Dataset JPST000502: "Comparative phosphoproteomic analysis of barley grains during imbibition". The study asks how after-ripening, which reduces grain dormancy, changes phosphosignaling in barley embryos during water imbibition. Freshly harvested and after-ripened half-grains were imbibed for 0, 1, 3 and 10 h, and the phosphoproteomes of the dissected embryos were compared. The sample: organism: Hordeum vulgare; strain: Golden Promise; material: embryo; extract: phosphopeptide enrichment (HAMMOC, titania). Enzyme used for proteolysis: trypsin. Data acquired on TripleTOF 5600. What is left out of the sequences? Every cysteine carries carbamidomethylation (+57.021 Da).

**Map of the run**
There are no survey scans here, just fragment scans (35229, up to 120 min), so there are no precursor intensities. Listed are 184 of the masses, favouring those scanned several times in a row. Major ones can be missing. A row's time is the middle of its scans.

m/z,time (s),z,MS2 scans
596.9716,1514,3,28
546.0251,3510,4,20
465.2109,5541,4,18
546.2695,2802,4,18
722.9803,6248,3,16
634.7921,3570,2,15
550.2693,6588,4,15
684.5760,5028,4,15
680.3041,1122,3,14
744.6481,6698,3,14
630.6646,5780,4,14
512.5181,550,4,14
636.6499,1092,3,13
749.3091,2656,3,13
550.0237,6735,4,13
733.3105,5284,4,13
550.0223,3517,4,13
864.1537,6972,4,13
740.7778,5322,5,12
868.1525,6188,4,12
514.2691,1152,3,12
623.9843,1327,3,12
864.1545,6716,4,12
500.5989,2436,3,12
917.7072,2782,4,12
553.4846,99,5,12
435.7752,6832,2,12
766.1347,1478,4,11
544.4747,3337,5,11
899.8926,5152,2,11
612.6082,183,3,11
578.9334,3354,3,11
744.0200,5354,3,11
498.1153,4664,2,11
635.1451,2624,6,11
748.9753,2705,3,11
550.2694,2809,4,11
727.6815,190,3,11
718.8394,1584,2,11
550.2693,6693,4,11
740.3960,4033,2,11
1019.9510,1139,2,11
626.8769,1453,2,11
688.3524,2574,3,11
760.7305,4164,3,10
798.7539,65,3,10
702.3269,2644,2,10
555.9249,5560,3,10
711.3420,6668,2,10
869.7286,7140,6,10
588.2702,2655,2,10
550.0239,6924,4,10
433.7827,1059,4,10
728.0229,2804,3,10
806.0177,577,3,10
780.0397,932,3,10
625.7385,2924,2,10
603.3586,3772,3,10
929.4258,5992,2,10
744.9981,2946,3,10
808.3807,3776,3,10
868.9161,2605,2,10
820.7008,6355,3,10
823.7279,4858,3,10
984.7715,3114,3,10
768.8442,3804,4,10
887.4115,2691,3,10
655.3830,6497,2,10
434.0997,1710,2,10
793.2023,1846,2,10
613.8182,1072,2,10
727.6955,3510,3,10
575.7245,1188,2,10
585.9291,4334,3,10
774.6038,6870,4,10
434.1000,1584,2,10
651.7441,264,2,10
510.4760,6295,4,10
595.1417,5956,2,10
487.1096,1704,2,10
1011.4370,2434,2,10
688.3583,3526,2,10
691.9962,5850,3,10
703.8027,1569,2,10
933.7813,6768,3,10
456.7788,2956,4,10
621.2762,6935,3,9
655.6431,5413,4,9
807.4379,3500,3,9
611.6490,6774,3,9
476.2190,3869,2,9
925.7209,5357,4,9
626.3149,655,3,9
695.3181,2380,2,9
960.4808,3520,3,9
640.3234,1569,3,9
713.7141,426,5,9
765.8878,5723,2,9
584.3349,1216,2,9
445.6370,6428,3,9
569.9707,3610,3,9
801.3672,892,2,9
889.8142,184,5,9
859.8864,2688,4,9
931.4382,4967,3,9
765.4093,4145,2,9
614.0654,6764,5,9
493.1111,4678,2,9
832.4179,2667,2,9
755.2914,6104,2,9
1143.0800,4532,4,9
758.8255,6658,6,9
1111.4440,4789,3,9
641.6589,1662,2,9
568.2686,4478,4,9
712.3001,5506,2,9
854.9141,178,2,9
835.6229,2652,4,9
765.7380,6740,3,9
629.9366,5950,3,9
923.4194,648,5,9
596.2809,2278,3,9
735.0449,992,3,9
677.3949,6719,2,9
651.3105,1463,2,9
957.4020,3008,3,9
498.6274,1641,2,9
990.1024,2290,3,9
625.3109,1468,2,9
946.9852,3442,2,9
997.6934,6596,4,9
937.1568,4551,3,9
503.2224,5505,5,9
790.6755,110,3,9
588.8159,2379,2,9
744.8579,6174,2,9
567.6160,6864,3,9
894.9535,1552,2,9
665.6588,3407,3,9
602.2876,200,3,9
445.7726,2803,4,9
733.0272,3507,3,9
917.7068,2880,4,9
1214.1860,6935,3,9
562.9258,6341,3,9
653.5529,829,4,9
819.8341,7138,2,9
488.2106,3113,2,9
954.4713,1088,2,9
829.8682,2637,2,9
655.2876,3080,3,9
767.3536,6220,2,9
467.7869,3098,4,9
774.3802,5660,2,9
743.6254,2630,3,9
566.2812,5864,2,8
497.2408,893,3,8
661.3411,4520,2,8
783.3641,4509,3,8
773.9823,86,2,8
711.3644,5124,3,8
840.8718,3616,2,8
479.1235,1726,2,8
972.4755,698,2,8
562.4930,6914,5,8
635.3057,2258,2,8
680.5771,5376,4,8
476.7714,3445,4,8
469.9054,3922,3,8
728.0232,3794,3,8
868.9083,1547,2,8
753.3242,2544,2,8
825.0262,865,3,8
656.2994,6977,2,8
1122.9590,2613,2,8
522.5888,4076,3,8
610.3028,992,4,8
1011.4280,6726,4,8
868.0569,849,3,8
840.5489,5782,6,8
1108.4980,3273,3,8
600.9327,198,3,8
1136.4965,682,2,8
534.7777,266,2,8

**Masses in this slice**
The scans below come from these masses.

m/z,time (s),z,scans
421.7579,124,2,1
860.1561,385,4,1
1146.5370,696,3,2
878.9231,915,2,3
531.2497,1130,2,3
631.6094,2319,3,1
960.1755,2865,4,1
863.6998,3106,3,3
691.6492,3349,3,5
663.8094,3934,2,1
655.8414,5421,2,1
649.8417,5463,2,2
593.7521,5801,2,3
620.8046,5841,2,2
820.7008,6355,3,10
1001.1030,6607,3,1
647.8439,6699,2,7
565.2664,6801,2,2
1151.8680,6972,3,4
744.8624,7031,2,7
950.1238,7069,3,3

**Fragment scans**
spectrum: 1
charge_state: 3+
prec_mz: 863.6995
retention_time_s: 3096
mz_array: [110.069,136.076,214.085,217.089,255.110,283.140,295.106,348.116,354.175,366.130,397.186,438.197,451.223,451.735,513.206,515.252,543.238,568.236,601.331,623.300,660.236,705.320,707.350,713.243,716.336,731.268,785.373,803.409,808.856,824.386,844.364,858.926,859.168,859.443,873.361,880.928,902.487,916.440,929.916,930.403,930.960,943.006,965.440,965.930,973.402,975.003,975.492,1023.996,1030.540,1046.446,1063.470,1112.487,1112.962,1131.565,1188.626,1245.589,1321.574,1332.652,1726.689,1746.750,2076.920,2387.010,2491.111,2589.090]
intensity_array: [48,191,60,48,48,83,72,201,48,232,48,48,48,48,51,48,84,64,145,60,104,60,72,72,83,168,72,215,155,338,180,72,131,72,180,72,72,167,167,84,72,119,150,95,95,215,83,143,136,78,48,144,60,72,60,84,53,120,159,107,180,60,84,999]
Fragment assignments:
136.076: immonium Y
255.110: y4-H2O++
348.116: b3-H2O
366.130: b3
451.735: y9-H3PO4++
513.206: b4
601.331: y6-H3PO4
660.236: b5
731.268: b6
803.409: y8-H3PO4
808.856: y17++
824.386: y18-H3PO4++
844.364: b7
873.361: y18++
880.928: y19-H3PO4++
916.440: y20-H3PO4++
929.916: y19++
965.440: y20++
973.402: b8
1030.540: y11-H3PO4
1112.487: y22++
1131.565: y12-H3PO4
1332.652: y15-H3PO4
2076.920: y21
2387.010: y23
2589.090: parent
What it could be: {"DSYFM[+15.9949]AIEGESGGTGAVSDATGS[+79.9663]RK": 0.40, "DSYFM[+15.9949]AIEGESGGTGAVS[+79.9663]DATGSRK": 0.35, "DSYFM[+15.9949]AIEGESGGTGAVSDAT[+79.9663]GSRK": 0.20}

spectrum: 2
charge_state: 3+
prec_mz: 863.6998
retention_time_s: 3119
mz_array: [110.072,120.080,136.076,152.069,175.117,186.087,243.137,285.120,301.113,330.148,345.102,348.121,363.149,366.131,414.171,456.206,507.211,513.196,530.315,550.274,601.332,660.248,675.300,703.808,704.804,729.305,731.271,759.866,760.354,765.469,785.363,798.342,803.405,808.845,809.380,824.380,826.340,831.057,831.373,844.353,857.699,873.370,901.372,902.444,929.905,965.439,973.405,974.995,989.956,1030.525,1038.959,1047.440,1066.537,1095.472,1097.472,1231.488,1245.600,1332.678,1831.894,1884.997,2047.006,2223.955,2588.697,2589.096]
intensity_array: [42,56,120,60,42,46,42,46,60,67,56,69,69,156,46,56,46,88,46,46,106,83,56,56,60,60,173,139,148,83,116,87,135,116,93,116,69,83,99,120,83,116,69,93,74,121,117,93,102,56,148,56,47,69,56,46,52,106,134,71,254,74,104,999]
Fragment assignments:
120.080: immonium F
136.076: immonium Y
348.121: b3-H2O
366.131: b3
513.196: b4
530.315: y5-H3PO4
601.332: y6-H3PO4
731.271: b6
759.866: y17-H3PO4++
803.405: y8-H3PO4
808.845: y17++
824.380: y18-H3PO4++
826.340: b7-H2O
844.353: b7
857.699: parent-H2O+++
873.370: y18++
901.372: y8
929.905: y19++
965.439: y20++
973.405: b8
989.956: y21-H3PO4++
1030.525: y11-H3PO4
1038.959: y21++
1245.600: y14-H3PO4
1831.894: y20-H3PO4
2223.955: y22
What it could be: {"DSYFM[+15.9949]AIEGESGGTGAVSDATGS[+79.9663]RK": 0.55, "DSYFM[+15.9949]AIEGESGGTGAVSDAT[+79.9663]GSRK": 0.30, "DSYFM[+15.9949]AIEGESGGTGAVS[+79.9663]DATGSRK": 0.05}

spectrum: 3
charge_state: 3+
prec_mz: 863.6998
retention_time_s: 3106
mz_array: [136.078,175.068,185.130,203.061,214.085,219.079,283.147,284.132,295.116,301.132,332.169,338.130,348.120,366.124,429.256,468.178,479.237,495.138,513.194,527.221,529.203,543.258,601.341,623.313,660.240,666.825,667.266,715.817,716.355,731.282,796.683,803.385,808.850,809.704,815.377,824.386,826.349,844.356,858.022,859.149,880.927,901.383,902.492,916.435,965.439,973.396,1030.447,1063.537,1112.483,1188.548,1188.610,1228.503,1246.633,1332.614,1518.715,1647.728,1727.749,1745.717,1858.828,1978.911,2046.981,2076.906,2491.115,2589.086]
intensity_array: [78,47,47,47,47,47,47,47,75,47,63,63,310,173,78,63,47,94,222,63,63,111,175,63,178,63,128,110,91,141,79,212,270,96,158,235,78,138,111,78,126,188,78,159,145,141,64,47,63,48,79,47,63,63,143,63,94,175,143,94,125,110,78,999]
Fragment assignments:
136.078: immonium Y
175.068: a2
185.130: internal AI
219.079: internal M[+15.9949]A
338.130: a3
348.120: b3-H2O
366.124: b3
429.256: y4-H3PO4
513.194: b4
601.341: y6-H3PO4
623.313: y14-H3PO4++
660.240: b5
666.825: y15-H3PO4++
715.817: y15++
716.355: y7-H3PO4
731.282: b6
803.385: y8-H3PO4
808.850: y17++
824.386: y18-H3PO4++
826.349: b7-H2O
844.356: b7
858.022: parent-NH3+++
880.927: y19-H3PO4++
901.383: y8
916.435: y20-H3PO4++
965.439: y20++
973.396: b8
1030.447: y21-NH3++
1112.483: y22++
1188.548: y24-H3PO4++
1188.610: y13-H3PO4
1228.503: b11-H2O
1518.715: y17-H3PO4
1647.728: y18-H3PO4
1727.749: y18-H2O
1745.717: y18
1858.828: y19
1978.911: y21-H3PO4
2076.906: y21
2589.086: parent
What it could be: {"DSYFM[+15.9949]AIEGESGGTGAVSDATGS[+79.9663]RK": 0.90, "DSYFM[+15.9949]AIEGESGGTGAVSDAT[+79.9663]GSRK": 0.05}

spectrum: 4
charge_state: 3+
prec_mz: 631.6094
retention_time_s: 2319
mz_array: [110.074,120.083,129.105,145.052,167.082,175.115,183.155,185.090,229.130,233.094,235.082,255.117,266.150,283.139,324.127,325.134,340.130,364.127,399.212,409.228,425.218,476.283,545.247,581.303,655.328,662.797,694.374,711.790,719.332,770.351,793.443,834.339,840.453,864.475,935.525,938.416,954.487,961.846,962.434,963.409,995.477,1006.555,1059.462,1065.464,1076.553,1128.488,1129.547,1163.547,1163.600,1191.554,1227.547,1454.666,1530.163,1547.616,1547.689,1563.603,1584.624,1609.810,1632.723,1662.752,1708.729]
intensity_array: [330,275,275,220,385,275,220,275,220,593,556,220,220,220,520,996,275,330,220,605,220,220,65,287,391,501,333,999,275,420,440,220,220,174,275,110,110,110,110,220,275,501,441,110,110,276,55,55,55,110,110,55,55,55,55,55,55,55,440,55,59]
Fragment assignments:
110.074: immonium H
233.094: a2
340.130: b3-H2O
364.127: internal PVS[+79.9663]
409.228: y3
655.328: y5-CH4SO
662.797: y12-H3PO4++
711.790: y12++
719.332: y5
770.351: y6-CH4SO
834.339: b7
1059.462: b10
1128.488: y10-H3PO4
1227.547: y11-H3PO4
1563.603: b14-H2O
1632.723: y14
What it could be: {"EMPLPVS[+79.9663]PGADYM[+15.9949]PHR": 0.99}

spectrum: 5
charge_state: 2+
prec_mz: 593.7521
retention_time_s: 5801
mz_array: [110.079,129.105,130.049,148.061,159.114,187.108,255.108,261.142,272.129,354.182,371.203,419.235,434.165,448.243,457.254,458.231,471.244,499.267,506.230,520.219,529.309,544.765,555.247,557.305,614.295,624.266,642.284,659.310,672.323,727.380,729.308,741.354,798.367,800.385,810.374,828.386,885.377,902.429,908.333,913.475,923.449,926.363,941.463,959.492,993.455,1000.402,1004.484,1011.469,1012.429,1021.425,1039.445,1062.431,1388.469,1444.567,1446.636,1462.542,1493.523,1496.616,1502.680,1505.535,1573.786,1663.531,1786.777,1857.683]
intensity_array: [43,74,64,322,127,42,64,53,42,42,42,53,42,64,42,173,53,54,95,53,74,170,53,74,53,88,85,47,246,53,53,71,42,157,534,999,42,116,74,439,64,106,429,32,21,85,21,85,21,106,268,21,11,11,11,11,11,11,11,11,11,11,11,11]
Fragment assignments:
130.049: y1-H2O
148.061: y1
159.114: a2
187.108: b2
261.142: y2
371.203: internal VDR
458.231: b4
471.244: b9-H3PO4++
520.219: b9++
529.309: a5
544.765: parent-H3PO4++
557.305: b5
672.323: b6
741.354: b7-H3PO4
828.386: b8-H3PO4
885.377: y7
902.429: y8-H3PO4
908.333: b8-H2O
926.363: b8
941.463: b9-H3PO4
1000.402: y8
1021.425: b9-H2O
1039.445: b9
What it could be: {"SVDRVDS[+79.9663]SLE": 0.80, "SVDRVDSS[+79.9663]LE": 0.20}

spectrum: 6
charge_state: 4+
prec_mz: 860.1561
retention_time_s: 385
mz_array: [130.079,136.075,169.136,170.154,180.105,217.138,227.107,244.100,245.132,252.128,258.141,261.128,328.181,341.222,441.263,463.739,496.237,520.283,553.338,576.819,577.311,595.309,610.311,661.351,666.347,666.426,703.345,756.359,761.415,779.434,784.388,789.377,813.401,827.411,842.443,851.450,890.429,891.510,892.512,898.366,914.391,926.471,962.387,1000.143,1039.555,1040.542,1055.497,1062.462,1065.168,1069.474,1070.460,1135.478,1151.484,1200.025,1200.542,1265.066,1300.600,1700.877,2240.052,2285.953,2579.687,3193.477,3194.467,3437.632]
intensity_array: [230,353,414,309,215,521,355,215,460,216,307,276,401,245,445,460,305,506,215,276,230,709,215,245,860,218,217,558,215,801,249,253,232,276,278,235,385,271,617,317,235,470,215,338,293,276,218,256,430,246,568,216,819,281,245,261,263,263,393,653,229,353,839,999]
Fragment assignments:
136.075: immonium Y
258.141: y2-H2O
261.128: b2
703.345: y7-H3PO4
756.359: b7
898.366: y15++
926.471: b9
1039.555: b10
1069.474: y10-H3PO4
1200.025: y20++
2285.953: y19
3193.477: b29-H3PO4
3194.467: b29-H3PO4 M+1
What it could be: {"LM[+15.9949]PEPTAVALLYAQQQQQLMHDNMGS[+79.9663]GIEK": 0.55, "LM[+15.9949]PEPTAVALLY[+79.9663]AQQQQQLMHDNMGSGIEK": 0.35}

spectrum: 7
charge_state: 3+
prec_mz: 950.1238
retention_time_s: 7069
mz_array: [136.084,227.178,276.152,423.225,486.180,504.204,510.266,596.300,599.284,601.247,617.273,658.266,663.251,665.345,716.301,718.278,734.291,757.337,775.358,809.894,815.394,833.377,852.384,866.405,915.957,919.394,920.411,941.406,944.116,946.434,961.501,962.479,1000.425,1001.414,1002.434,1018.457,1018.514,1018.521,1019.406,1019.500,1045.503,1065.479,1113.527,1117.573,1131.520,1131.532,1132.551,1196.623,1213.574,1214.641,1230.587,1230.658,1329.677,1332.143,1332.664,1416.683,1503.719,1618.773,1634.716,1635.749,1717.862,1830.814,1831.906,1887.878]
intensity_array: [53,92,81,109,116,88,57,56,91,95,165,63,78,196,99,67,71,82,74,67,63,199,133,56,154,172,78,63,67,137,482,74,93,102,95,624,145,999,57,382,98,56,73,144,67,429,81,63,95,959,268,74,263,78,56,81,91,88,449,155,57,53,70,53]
Fragment assignments:
276.152: y2
423.225: y3
665.345: y5
716.301: b7-NH3
809.894: y15++
915.957: y17++
919.394: b9
944.116: parent-H2O+++
961.501: y8
1000.425: b10-H2O
1001.414: b10-NH3
1018.457: b10
1018.521: y9
1113.527: b11-H2O
1117.573: y10
1131.532: b11
1196.623: y11-H2O
1213.574: b12-NH3
1214.641: y11
1230.587: b12
1329.677: y12
1332.143: y25++
1416.683: y13
1503.719: y14
1618.773: y15
1634.716: b16
1830.814: b18
1887.878: b19
What it could be: {"NAPEGTYDAVIVDSSDPVGPAQELFEK": 0.99}

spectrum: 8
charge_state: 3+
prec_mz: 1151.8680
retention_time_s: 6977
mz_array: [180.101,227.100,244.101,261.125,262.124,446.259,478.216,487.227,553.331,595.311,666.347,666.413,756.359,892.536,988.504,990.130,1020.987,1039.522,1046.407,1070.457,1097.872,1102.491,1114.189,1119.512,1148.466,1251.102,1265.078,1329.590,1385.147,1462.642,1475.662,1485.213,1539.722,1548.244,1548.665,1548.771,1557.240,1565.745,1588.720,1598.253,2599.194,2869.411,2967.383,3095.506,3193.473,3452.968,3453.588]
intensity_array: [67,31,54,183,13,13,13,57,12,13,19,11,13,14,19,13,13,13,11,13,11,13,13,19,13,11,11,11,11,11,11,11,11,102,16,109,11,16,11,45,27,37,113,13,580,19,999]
Fragment assignments:
261.125: b2
446.259: y4
487.227: b4
595.311: internal PEPTAV
756.359: b7
1102.491: y19-H3PO4++
1251.102: y22-H3PO4++
1329.590: y12-H3PO4
1385.147: y24++
1475.662: y26-NH3++
1539.722: y27-H2O++
1548.244: y28-H3PO4++
1588.720: y28-NH3++
2599.194: y22
2869.411: y26-H3PO4
2967.383: y26
3095.506: y28-H3PO4
3193.473: y28
3453.588: parent
What it could be: {"LM[+15.9949]PEPTAVALLYAQQQQQLM[+15.9949]HDNMGS[+79.9663]GIEK": 0.90}

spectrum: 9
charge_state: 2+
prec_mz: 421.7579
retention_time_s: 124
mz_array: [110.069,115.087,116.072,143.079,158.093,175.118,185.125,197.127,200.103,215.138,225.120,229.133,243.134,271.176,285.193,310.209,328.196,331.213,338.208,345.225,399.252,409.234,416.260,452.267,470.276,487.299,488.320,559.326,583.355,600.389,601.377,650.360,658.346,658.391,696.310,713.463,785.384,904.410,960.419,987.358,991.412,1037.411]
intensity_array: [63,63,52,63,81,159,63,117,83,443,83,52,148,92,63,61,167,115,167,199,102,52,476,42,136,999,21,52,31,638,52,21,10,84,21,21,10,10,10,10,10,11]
Fragment assignments:
158.093: y1-NH3
175.118: y1
200.103: internal AAG
215.138: a2
225.120: b2-H2O
243.134: b2
271.176: y2-NH3
328.196: y3-NH3
338.208: b3-H2O
345.225: y3
416.260: y4
470.276: y5-NH3
487.299: y5
583.355: y6-NH3
600.389: y6
713.463: y7
What it could be: {"ELIAAGLR": 0.95}

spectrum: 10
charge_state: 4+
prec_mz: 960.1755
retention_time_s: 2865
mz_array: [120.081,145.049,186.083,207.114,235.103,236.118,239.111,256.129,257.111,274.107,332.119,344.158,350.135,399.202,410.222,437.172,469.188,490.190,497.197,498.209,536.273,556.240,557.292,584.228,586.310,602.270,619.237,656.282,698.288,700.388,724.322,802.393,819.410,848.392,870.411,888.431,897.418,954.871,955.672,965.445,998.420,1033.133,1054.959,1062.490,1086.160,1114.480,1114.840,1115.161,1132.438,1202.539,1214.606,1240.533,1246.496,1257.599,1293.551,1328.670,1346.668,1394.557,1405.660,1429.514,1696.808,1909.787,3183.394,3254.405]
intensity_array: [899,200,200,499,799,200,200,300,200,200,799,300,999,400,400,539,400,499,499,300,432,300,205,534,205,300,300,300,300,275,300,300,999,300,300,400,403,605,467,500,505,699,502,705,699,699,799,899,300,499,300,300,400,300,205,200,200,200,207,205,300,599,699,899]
Fragment assignments:
120.081: immonium F
207.114: a2
235.103: b2
332.119: b3-H2O
350.135: b3
399.202: y3
410.222: y7++
497.197: b4
536.273: y4
556.240: a5
584.228: b5
802.393: y7-NH3
819.410: y7
888.431: y8-H3PO4
955.672: parent-H2O++++
965.445: b18++
998.420: y18++
1054.959: y19++
1114.480: y31+++
1132.438: b11
1293.551: y11
1405.660: y26-H3PO4++
3183.394: y29
3254.405: y30
What it could be: {"FSDFSASSTSDIRNDVLSPSSQDTGYSS[+79.9663]PSVHHSR": 0.40, "FSDFSASSTSDIRNDVLSPSSQDTGY[+79.9663]SSPSVHHSR": 0.15, "FSDFSASSTSDIRNDVLSPSS[+79.9663]QDTGYSSPSVHHSR": 0.10, "FSDFSASSTSDIRNDVLSPS[+79.9663]SQDTGYSSPSVHHSR": 0.10}

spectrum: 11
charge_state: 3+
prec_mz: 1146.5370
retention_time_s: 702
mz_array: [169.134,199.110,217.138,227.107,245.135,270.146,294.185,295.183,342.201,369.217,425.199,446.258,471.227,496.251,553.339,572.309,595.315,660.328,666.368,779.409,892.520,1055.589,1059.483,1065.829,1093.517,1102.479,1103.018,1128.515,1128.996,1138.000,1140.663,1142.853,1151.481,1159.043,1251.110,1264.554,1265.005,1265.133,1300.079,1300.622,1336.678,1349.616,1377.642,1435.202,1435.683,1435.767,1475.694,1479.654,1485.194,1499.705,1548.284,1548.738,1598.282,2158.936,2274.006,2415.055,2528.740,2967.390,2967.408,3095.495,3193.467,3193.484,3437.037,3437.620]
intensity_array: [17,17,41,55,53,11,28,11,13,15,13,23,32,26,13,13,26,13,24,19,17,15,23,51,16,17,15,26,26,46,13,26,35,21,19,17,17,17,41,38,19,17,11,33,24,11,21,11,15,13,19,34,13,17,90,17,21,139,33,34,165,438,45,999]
Relative to scan 8, the neutral mass is about 15.99 Da lighter. The peaks in common include scan 8's y4, y26 and y28. Shifted by that mass: scan 8's b2 to 245.135, b4 to 471.227.
Fragment assignments:
217.138: a2
245.135: b2
270.146: internal PTA
446.258: y4
471.227: b4
572.309: y6-H3PO4
1102.479: y19-H3PO4++
1151.481: y19++
1159.043: y20-H3PO4++
1251.110: y22-H3PO4++
1264.554: y21++
1300.079: y22++
1300.622: y23-H3PO4++
1349.616: y23++
1435.202: y26-H3PO4++
1435.683: y25++
1475.694: y26-NH3++
1499.705: y27-H3PO4++
1548.738: y27++
2415.055: y20
2967.390: y26
3095.495: y28-H3PO4
3193.467: y28
3193.484: b29-H3PO4
What it could be: {"LMPEPTAVALLYAQQQQQLM[+15.9949]HDNMGS[+79.9663]GIEK": 0.90}

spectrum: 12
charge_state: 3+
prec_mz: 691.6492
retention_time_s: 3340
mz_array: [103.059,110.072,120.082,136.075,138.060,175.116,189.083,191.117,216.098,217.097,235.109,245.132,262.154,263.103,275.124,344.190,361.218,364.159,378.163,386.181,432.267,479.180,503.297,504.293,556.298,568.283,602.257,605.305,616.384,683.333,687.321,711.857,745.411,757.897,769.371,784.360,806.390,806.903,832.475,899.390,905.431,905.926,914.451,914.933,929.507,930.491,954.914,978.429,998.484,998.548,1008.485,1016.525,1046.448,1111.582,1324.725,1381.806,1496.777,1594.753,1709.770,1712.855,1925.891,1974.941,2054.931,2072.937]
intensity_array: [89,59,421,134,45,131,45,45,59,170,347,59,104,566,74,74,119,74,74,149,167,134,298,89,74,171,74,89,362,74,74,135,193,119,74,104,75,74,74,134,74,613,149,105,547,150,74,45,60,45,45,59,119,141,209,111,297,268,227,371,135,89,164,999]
Fragment assignments:
120.082: immonium F
175.116: y1
235.109: a2
262.154: y2
263.103: b2
344.190: y3-NH3
361.218: y3
386.181: internal GDGR
479.180: b4
503.297: y5
556.298: y11-H3PO4++
605.305: y11++
616.384: y6
711.857: y13++
745.411: y7
769.371: y14++
905.926: y17++
914.451: y18-H3PO4++
929.507: y9
954.914: y18-NH3++
1046.448: b10-H3PO4
1324.725: y13-H3PO4
1496.777: y15-H3PO4
1594.753: y15
1709.770: y16
1712.855: y17-H3PO4
1925.891: y18
2072.937: parent
What it could be: {"FDTDGDGRIS[+79.9663]PSELAAVSR": 0.99}

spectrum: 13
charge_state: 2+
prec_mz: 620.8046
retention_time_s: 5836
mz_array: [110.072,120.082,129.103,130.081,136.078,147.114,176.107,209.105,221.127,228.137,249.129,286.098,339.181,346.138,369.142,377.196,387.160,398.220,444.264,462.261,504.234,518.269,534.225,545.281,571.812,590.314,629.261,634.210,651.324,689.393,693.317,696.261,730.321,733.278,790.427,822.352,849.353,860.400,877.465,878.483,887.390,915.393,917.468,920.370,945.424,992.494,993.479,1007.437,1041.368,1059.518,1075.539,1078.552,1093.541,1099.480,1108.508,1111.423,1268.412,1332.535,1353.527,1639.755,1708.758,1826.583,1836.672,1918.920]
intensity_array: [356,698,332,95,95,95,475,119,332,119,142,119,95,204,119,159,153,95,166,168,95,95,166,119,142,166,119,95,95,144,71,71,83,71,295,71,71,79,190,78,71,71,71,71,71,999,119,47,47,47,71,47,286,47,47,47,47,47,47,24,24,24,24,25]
Fragment assignments:
120.082: immonium F
129.103: y1-H2O
147.114: y1
221.127: a2
228.137: internal VQ
346.138: b3-H2O
462.261: y4
534.225: b5-H2O
590.314: y5
689.393: y6
790.427: y7
849.353: b8-NH3
877.465: y8
992.494: y9
1075.539: y10-H2O
1093.541: y10
What it could be: {"FTDSTVQSDIK": 0.99}

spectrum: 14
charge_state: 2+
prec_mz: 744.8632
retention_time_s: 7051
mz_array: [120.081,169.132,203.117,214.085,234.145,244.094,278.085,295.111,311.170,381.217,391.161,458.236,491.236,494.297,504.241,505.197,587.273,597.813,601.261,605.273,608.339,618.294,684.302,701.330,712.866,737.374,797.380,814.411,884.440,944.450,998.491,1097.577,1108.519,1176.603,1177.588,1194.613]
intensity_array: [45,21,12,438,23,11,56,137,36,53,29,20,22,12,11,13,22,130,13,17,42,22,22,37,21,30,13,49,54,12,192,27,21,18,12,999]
Fragment assignments:
120.081: immonium F
234.145: y2
244.094: internal EN
295.111: b2
311.170: internal PVN
381.217: y3
391.161: internal NFE
458.236: internal PVNF
491.236: b4
494.297: y4
504.241: internal FENI
587.273: b5-H2O
597.813: y10++
605.273: b5
608.339: y5
712.866: parent-CH4SO++
737.374: y6
884.440: y7
998.491: y8
1097.577: y9
1108.519: b9
1176.603: y10-H2O
1177.588: y10-NH3
1194.613: y10
What it could be: {"FM[+15.9949]PVNFENIFSK": 0.90}

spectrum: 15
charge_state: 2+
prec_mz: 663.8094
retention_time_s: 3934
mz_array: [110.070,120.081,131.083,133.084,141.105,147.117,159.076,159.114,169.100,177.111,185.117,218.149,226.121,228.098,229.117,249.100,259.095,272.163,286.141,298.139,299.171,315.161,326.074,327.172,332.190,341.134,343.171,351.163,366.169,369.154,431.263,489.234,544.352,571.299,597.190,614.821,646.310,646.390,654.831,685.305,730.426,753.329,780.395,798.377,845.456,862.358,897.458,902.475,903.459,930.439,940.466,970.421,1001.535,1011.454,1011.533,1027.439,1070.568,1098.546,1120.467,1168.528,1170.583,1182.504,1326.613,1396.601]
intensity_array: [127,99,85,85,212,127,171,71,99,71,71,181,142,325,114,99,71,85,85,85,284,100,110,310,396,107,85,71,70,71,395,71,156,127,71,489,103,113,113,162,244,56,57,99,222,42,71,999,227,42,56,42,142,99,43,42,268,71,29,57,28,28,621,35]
Fragment assignments:
131.083: a2
159.076: b2
218.149: y2
228.098: b3-H3PO4
315.161: y3-NH3
326.074: b3
327.172: b4-H3PO4
332.190: y3
431.263: y4
544.352: y5
571.299: y11-H3PO4++
597.190: b6
614.821: parent-H3PO4++
685.305: b7-H3PO4
730.426: y6
798.377: b8-H3PO4
845.456: y7
897.458: b9-H3PO4
902.475: y8
1001.535: y9
1070.568: y10-H3PO4
1168.528: y10
1326.613: parent
What it could be: {"SAS[+79.9663]VGDWIVNAK": 0.99}

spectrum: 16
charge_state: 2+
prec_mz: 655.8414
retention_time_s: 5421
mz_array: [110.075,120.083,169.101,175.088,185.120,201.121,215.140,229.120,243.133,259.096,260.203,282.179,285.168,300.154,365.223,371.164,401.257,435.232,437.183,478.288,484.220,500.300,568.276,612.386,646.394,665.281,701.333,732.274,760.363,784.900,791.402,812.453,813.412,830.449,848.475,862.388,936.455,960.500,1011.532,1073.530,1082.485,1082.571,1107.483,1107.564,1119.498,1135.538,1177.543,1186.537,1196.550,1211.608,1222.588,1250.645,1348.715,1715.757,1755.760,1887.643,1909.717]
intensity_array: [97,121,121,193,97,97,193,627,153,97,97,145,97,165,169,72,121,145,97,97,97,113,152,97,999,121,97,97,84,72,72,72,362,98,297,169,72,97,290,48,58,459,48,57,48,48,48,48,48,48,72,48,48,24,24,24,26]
Fragment assignments:
120.083: immonium F
201.121: a2
229.120: b2
300.154: b3
365.223: y3
437.183: internal AYW[+15.9949]
646.394: y6
665.281: b5
848.475: y7
1011.532: y8
1082.571: y9
1211.608: y10
What it could be: {"VEAYW[+15.9949]PALFAK": 0.90}

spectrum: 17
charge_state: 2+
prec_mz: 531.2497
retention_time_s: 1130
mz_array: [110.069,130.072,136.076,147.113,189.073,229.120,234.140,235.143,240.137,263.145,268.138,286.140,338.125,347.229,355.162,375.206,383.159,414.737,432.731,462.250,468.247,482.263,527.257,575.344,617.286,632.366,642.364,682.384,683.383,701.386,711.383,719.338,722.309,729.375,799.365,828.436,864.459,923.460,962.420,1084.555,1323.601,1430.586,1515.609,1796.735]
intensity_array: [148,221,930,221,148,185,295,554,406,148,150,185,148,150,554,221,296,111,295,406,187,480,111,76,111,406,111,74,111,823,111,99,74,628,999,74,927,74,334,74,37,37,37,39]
Fragment assignments:
136.076: immonium Y
147.113: y1
229.120: internal ID
234.140: y2
235.143: a2
286.140: internal GID
347.229: y3
432.731: y8-H3PO4++
462.250: y4
482.263: parent-H3PO4++
575.344: y5
617.286: b6-H3PO4
632.366: y6
701.386: y7-H3PO4
799.365: y7
864.459: y8-H3PO4
962.420: y8
What it could be: {"VYS[+79.9663]GIDLSK": 0.99}

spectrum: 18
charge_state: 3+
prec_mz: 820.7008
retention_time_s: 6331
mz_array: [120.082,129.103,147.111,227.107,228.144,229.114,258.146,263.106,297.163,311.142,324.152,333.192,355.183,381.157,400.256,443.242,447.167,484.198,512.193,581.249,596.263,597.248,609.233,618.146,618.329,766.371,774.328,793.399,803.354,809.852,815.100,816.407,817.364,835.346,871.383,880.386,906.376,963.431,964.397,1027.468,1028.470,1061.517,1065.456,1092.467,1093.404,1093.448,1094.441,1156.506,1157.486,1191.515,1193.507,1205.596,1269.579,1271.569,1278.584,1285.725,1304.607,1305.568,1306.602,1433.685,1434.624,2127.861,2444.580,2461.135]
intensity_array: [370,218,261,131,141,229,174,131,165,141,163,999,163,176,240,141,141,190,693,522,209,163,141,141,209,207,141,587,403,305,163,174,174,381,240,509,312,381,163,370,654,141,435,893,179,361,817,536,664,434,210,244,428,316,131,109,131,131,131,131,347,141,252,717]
Fragment assignments:
120.082: immonium F
129.103: y1-H2O
147.111: y1
333.192: y2
381.157: b4
484.198: a5
512.193: b5
581.249: a6
596.263: b12++
609.233: b6
618.329: y5
835.346: b8
880.386: y7
906.376: b9
1027.468: y8
1156.506: y9
1157.486: b21++
1191.515: b12
1269.579: y10
1304.607: b13
2127.861: b20
What it could be: {"DGAHMPPEAGEVLEFDM[+15.9949]EGVWK": 0.99}

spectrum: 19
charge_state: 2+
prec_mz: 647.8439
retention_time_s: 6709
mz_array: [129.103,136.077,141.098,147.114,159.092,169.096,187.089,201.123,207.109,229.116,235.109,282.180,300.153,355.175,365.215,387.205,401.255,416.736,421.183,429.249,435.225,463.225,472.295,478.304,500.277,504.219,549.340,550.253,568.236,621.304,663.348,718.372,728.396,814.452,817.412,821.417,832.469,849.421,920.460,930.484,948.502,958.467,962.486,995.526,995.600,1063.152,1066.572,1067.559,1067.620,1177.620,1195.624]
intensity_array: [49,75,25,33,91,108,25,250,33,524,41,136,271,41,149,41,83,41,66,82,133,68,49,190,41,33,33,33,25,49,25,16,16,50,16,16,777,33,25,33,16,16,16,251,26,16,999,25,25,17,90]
Compared with scan 16, the neutral mass is about 16.00 Da lighter. Shared peaks include scan 16's b2, b3 and y3. Shifted by that mass: that scan's y7 to 832.469, y8 to 995.526, y9 to 1066.572, y10 to 1195.624.
Fragment assignments:
129.103: y1-H2O
136.077: immonium Y
147.114: y1
159.092: immonium W
169.096: internal PA
201.123: a2
229.116: b2
235.109: internal AY
282.180: internal PAL
300.153: b3
355.175: internal WPA
365.215: y3
416.736: y7++
429.249: internal PALF
435.225: a4
463.225: b4
478.304: y4
549.340: y5
832.469: y7
930.484: b8
995.526: y8
1066.572: y9
1177.620: y10-H2O
1195.624: y10
What it could be: {"VEAYWPALFAK": 0.98}

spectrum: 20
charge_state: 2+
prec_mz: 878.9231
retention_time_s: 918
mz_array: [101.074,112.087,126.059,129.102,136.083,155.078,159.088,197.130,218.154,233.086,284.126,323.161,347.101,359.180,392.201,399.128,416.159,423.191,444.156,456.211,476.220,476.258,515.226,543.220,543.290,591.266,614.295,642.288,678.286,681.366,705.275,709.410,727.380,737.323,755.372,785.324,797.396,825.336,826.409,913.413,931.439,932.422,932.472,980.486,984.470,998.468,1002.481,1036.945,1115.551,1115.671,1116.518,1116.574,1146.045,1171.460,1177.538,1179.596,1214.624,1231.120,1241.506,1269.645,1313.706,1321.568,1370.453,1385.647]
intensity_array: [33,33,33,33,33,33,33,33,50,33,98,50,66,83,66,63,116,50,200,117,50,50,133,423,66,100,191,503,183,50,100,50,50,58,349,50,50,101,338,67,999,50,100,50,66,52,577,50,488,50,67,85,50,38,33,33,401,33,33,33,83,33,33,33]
Fragment assignments:
129.102: y1-H2O
218.154: y2
284.126: b3
347.101: internal GEC
416.159: a4
444.156: b4
456.211: internal PGVSD
515.226: a5
543.220: b5
591.266: y5
614.295: a6
642.288: b6
678.286: y6
727.380: a7
755.372: b7
826.409: b8
913.413: y9-H2O
931.439: y9
980.486: b10
984.470: y10-H2O
1002.481: y10
1115.551: y11
1214.624: y12
1313.706: y13
What it could be: {"PGECVVIAPGVSDEEAK": 0.99}

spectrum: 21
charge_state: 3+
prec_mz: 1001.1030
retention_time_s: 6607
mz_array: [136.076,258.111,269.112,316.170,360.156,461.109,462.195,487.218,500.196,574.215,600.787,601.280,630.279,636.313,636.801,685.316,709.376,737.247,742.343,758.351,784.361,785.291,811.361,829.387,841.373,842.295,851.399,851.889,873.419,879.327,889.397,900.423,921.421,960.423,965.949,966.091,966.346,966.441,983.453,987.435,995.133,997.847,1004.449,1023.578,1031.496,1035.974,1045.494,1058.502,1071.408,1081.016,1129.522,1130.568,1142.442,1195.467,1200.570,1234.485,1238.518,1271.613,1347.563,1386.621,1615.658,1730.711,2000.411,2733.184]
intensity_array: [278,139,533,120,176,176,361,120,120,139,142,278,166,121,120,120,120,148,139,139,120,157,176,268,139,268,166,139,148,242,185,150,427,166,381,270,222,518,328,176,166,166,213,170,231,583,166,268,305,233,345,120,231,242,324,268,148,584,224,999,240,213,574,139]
Fragment assignments:
136.076: immonium Y
269.112: y2
360.156: internal DPF
462.195: b4
630.279: b6
758.351: b8
811.361: b9-H2O
829.387: b9
842.295: y7
900.423: b10
987.435: b11
1058.502: b12
1071.408: y10
1129.522: b13
1142.442: y11
1195.467: y12-H2O
1200.570: b14
1271.613: b15
1386.621: b16
1615.658: y16
1730.711: y17
2733.184: b30
What it could be: {"FADQPAAGAASAAAADPFASAASAADDDDLYS": 0.90}

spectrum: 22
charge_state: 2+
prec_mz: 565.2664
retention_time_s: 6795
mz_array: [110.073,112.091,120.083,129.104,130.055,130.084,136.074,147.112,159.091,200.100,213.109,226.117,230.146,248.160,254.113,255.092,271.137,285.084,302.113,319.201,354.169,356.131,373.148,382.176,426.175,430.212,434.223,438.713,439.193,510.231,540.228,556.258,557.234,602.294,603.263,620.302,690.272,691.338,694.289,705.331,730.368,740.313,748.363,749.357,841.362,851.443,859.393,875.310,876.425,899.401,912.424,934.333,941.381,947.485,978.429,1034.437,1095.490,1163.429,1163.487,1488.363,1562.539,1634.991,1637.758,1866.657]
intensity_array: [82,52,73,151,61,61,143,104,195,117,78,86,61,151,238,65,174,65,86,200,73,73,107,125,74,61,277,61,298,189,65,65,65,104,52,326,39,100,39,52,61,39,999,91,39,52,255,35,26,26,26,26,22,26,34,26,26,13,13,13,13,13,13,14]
Fragment assignments:
130.084: y1-NH3
147.112: y1
159.091: immonium W
200.100: internal AQ
226.117: a3
230.146: y2-H2O
248.160: y2
254.113: b3
302.113: internal WD
319.201: y3
373.148: internal AWD
382.176: b4
434.223: y4
438.713: y8++
439.193: b5
510.231: b6
556.258: parent-H2O++
602.294: y5-H2O
620.302: y5
691.338: y6
748.363: y7
859.393: y8-NH3
876.425: y8
What it could be: {"[-17.0265]-QAAQGAWDATK": 0.99}

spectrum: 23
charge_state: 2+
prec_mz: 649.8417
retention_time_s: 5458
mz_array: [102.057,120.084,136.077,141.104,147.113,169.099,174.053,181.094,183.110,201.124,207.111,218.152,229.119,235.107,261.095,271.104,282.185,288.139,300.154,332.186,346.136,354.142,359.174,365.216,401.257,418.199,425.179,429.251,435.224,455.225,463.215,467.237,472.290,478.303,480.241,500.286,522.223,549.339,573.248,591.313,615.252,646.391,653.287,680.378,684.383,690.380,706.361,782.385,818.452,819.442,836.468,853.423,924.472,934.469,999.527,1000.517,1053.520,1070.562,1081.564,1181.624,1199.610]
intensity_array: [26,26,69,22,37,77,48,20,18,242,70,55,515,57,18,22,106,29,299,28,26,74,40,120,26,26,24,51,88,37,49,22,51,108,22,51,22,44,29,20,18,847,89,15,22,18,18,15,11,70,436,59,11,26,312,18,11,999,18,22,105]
Compared with scan 19, this peptide measures about 4.00 Da heavier. The peaks in common include that scan's b2, b3, b4, y1, y3, y4 and y5. Moved by the same mass: scan 19's b8 to 934.469, y7 to 836.468, y8 to 999.527, y9 to 1070.562, y10 to 1199.610.
Fragment assignments:
120.084: immonium F
136.077: immonium Y
147.113: y1
201.124: a2
207.111: internal AY-CO
218.152: y2
229.119: b2
235.107: internal AY
300.154: b3
354.142: internal YW[+3.9949]
365.216: y3
425.179: internal AYW[+3.9949]
429.251: internal PALF
435.224: a4
463.215: b4
478.303: y4
500.286: internal PALFA
549.339: y5
591.313: y10-H2O++
646.391: y6
653.287: b5
819.442: y7-NH3
836.468: y7
934.469: b8
999.527: y8
1070.562: y9
1199.610: y10
What it could be: {"VEAYW[+3.9949]PALFAK": 0.90}

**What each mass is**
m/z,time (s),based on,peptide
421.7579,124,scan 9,ELIAAGLR
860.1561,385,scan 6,LM[+15.9949]PEPTAVALLYAQQQQQLMHDNMGS[+79.9663]GIEK (site uncertain)
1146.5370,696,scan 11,LMPEPTAVALLYAQQQQQLM[+15.9949]HDNMGS[+79.9663]GIEK
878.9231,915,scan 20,PGECVVIAPGVSDEEAK
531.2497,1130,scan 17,VYS[+79.9663]GIDLSK
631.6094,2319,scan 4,EMPLPVS[+79.9663]PGADYM[+15.9949]PHR
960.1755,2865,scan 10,FSDFSASSTSDIRNDVLSPSSQDTGYSS[+79.9663]PSVHHSR (only a guess)
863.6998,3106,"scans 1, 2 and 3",DSYFM[+15.9949]AIEGESGGTGAVSDATGS[+79.9663]RK (site uncertain)
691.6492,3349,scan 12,FDTDGDGRIS[+79.9663]PSELAAVSR
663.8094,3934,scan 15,SAS[+79.9663]VGDWIVNAK
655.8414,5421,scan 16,VEAYW[+15.9949]PALFAK
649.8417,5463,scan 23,VEAYW[+3.9949]PALFAK
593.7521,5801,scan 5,SVDRVDS[+79.9663]SLE (site uncertain)
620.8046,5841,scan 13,FTDSTVQSDIK
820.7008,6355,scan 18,DGAHMPPEAGEVLEFDM[+15.9949]EGVWK
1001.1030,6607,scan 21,FADQPAAGAASAAAADPFASAASAADDDDLYS
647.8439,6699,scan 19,VEAYWPALFAK
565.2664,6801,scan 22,[-17.0265]-QAAQGAWDATK
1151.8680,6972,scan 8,LM[+15.9949]PEPTAVALLYAQQQQQLM[+15.9949]HDNMGS[+79.9663]GIEK
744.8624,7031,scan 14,FM[+15.9949]PVNFENIFSK
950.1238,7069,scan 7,NAPEGTYDAVIVDSSDPVGPAQELFEK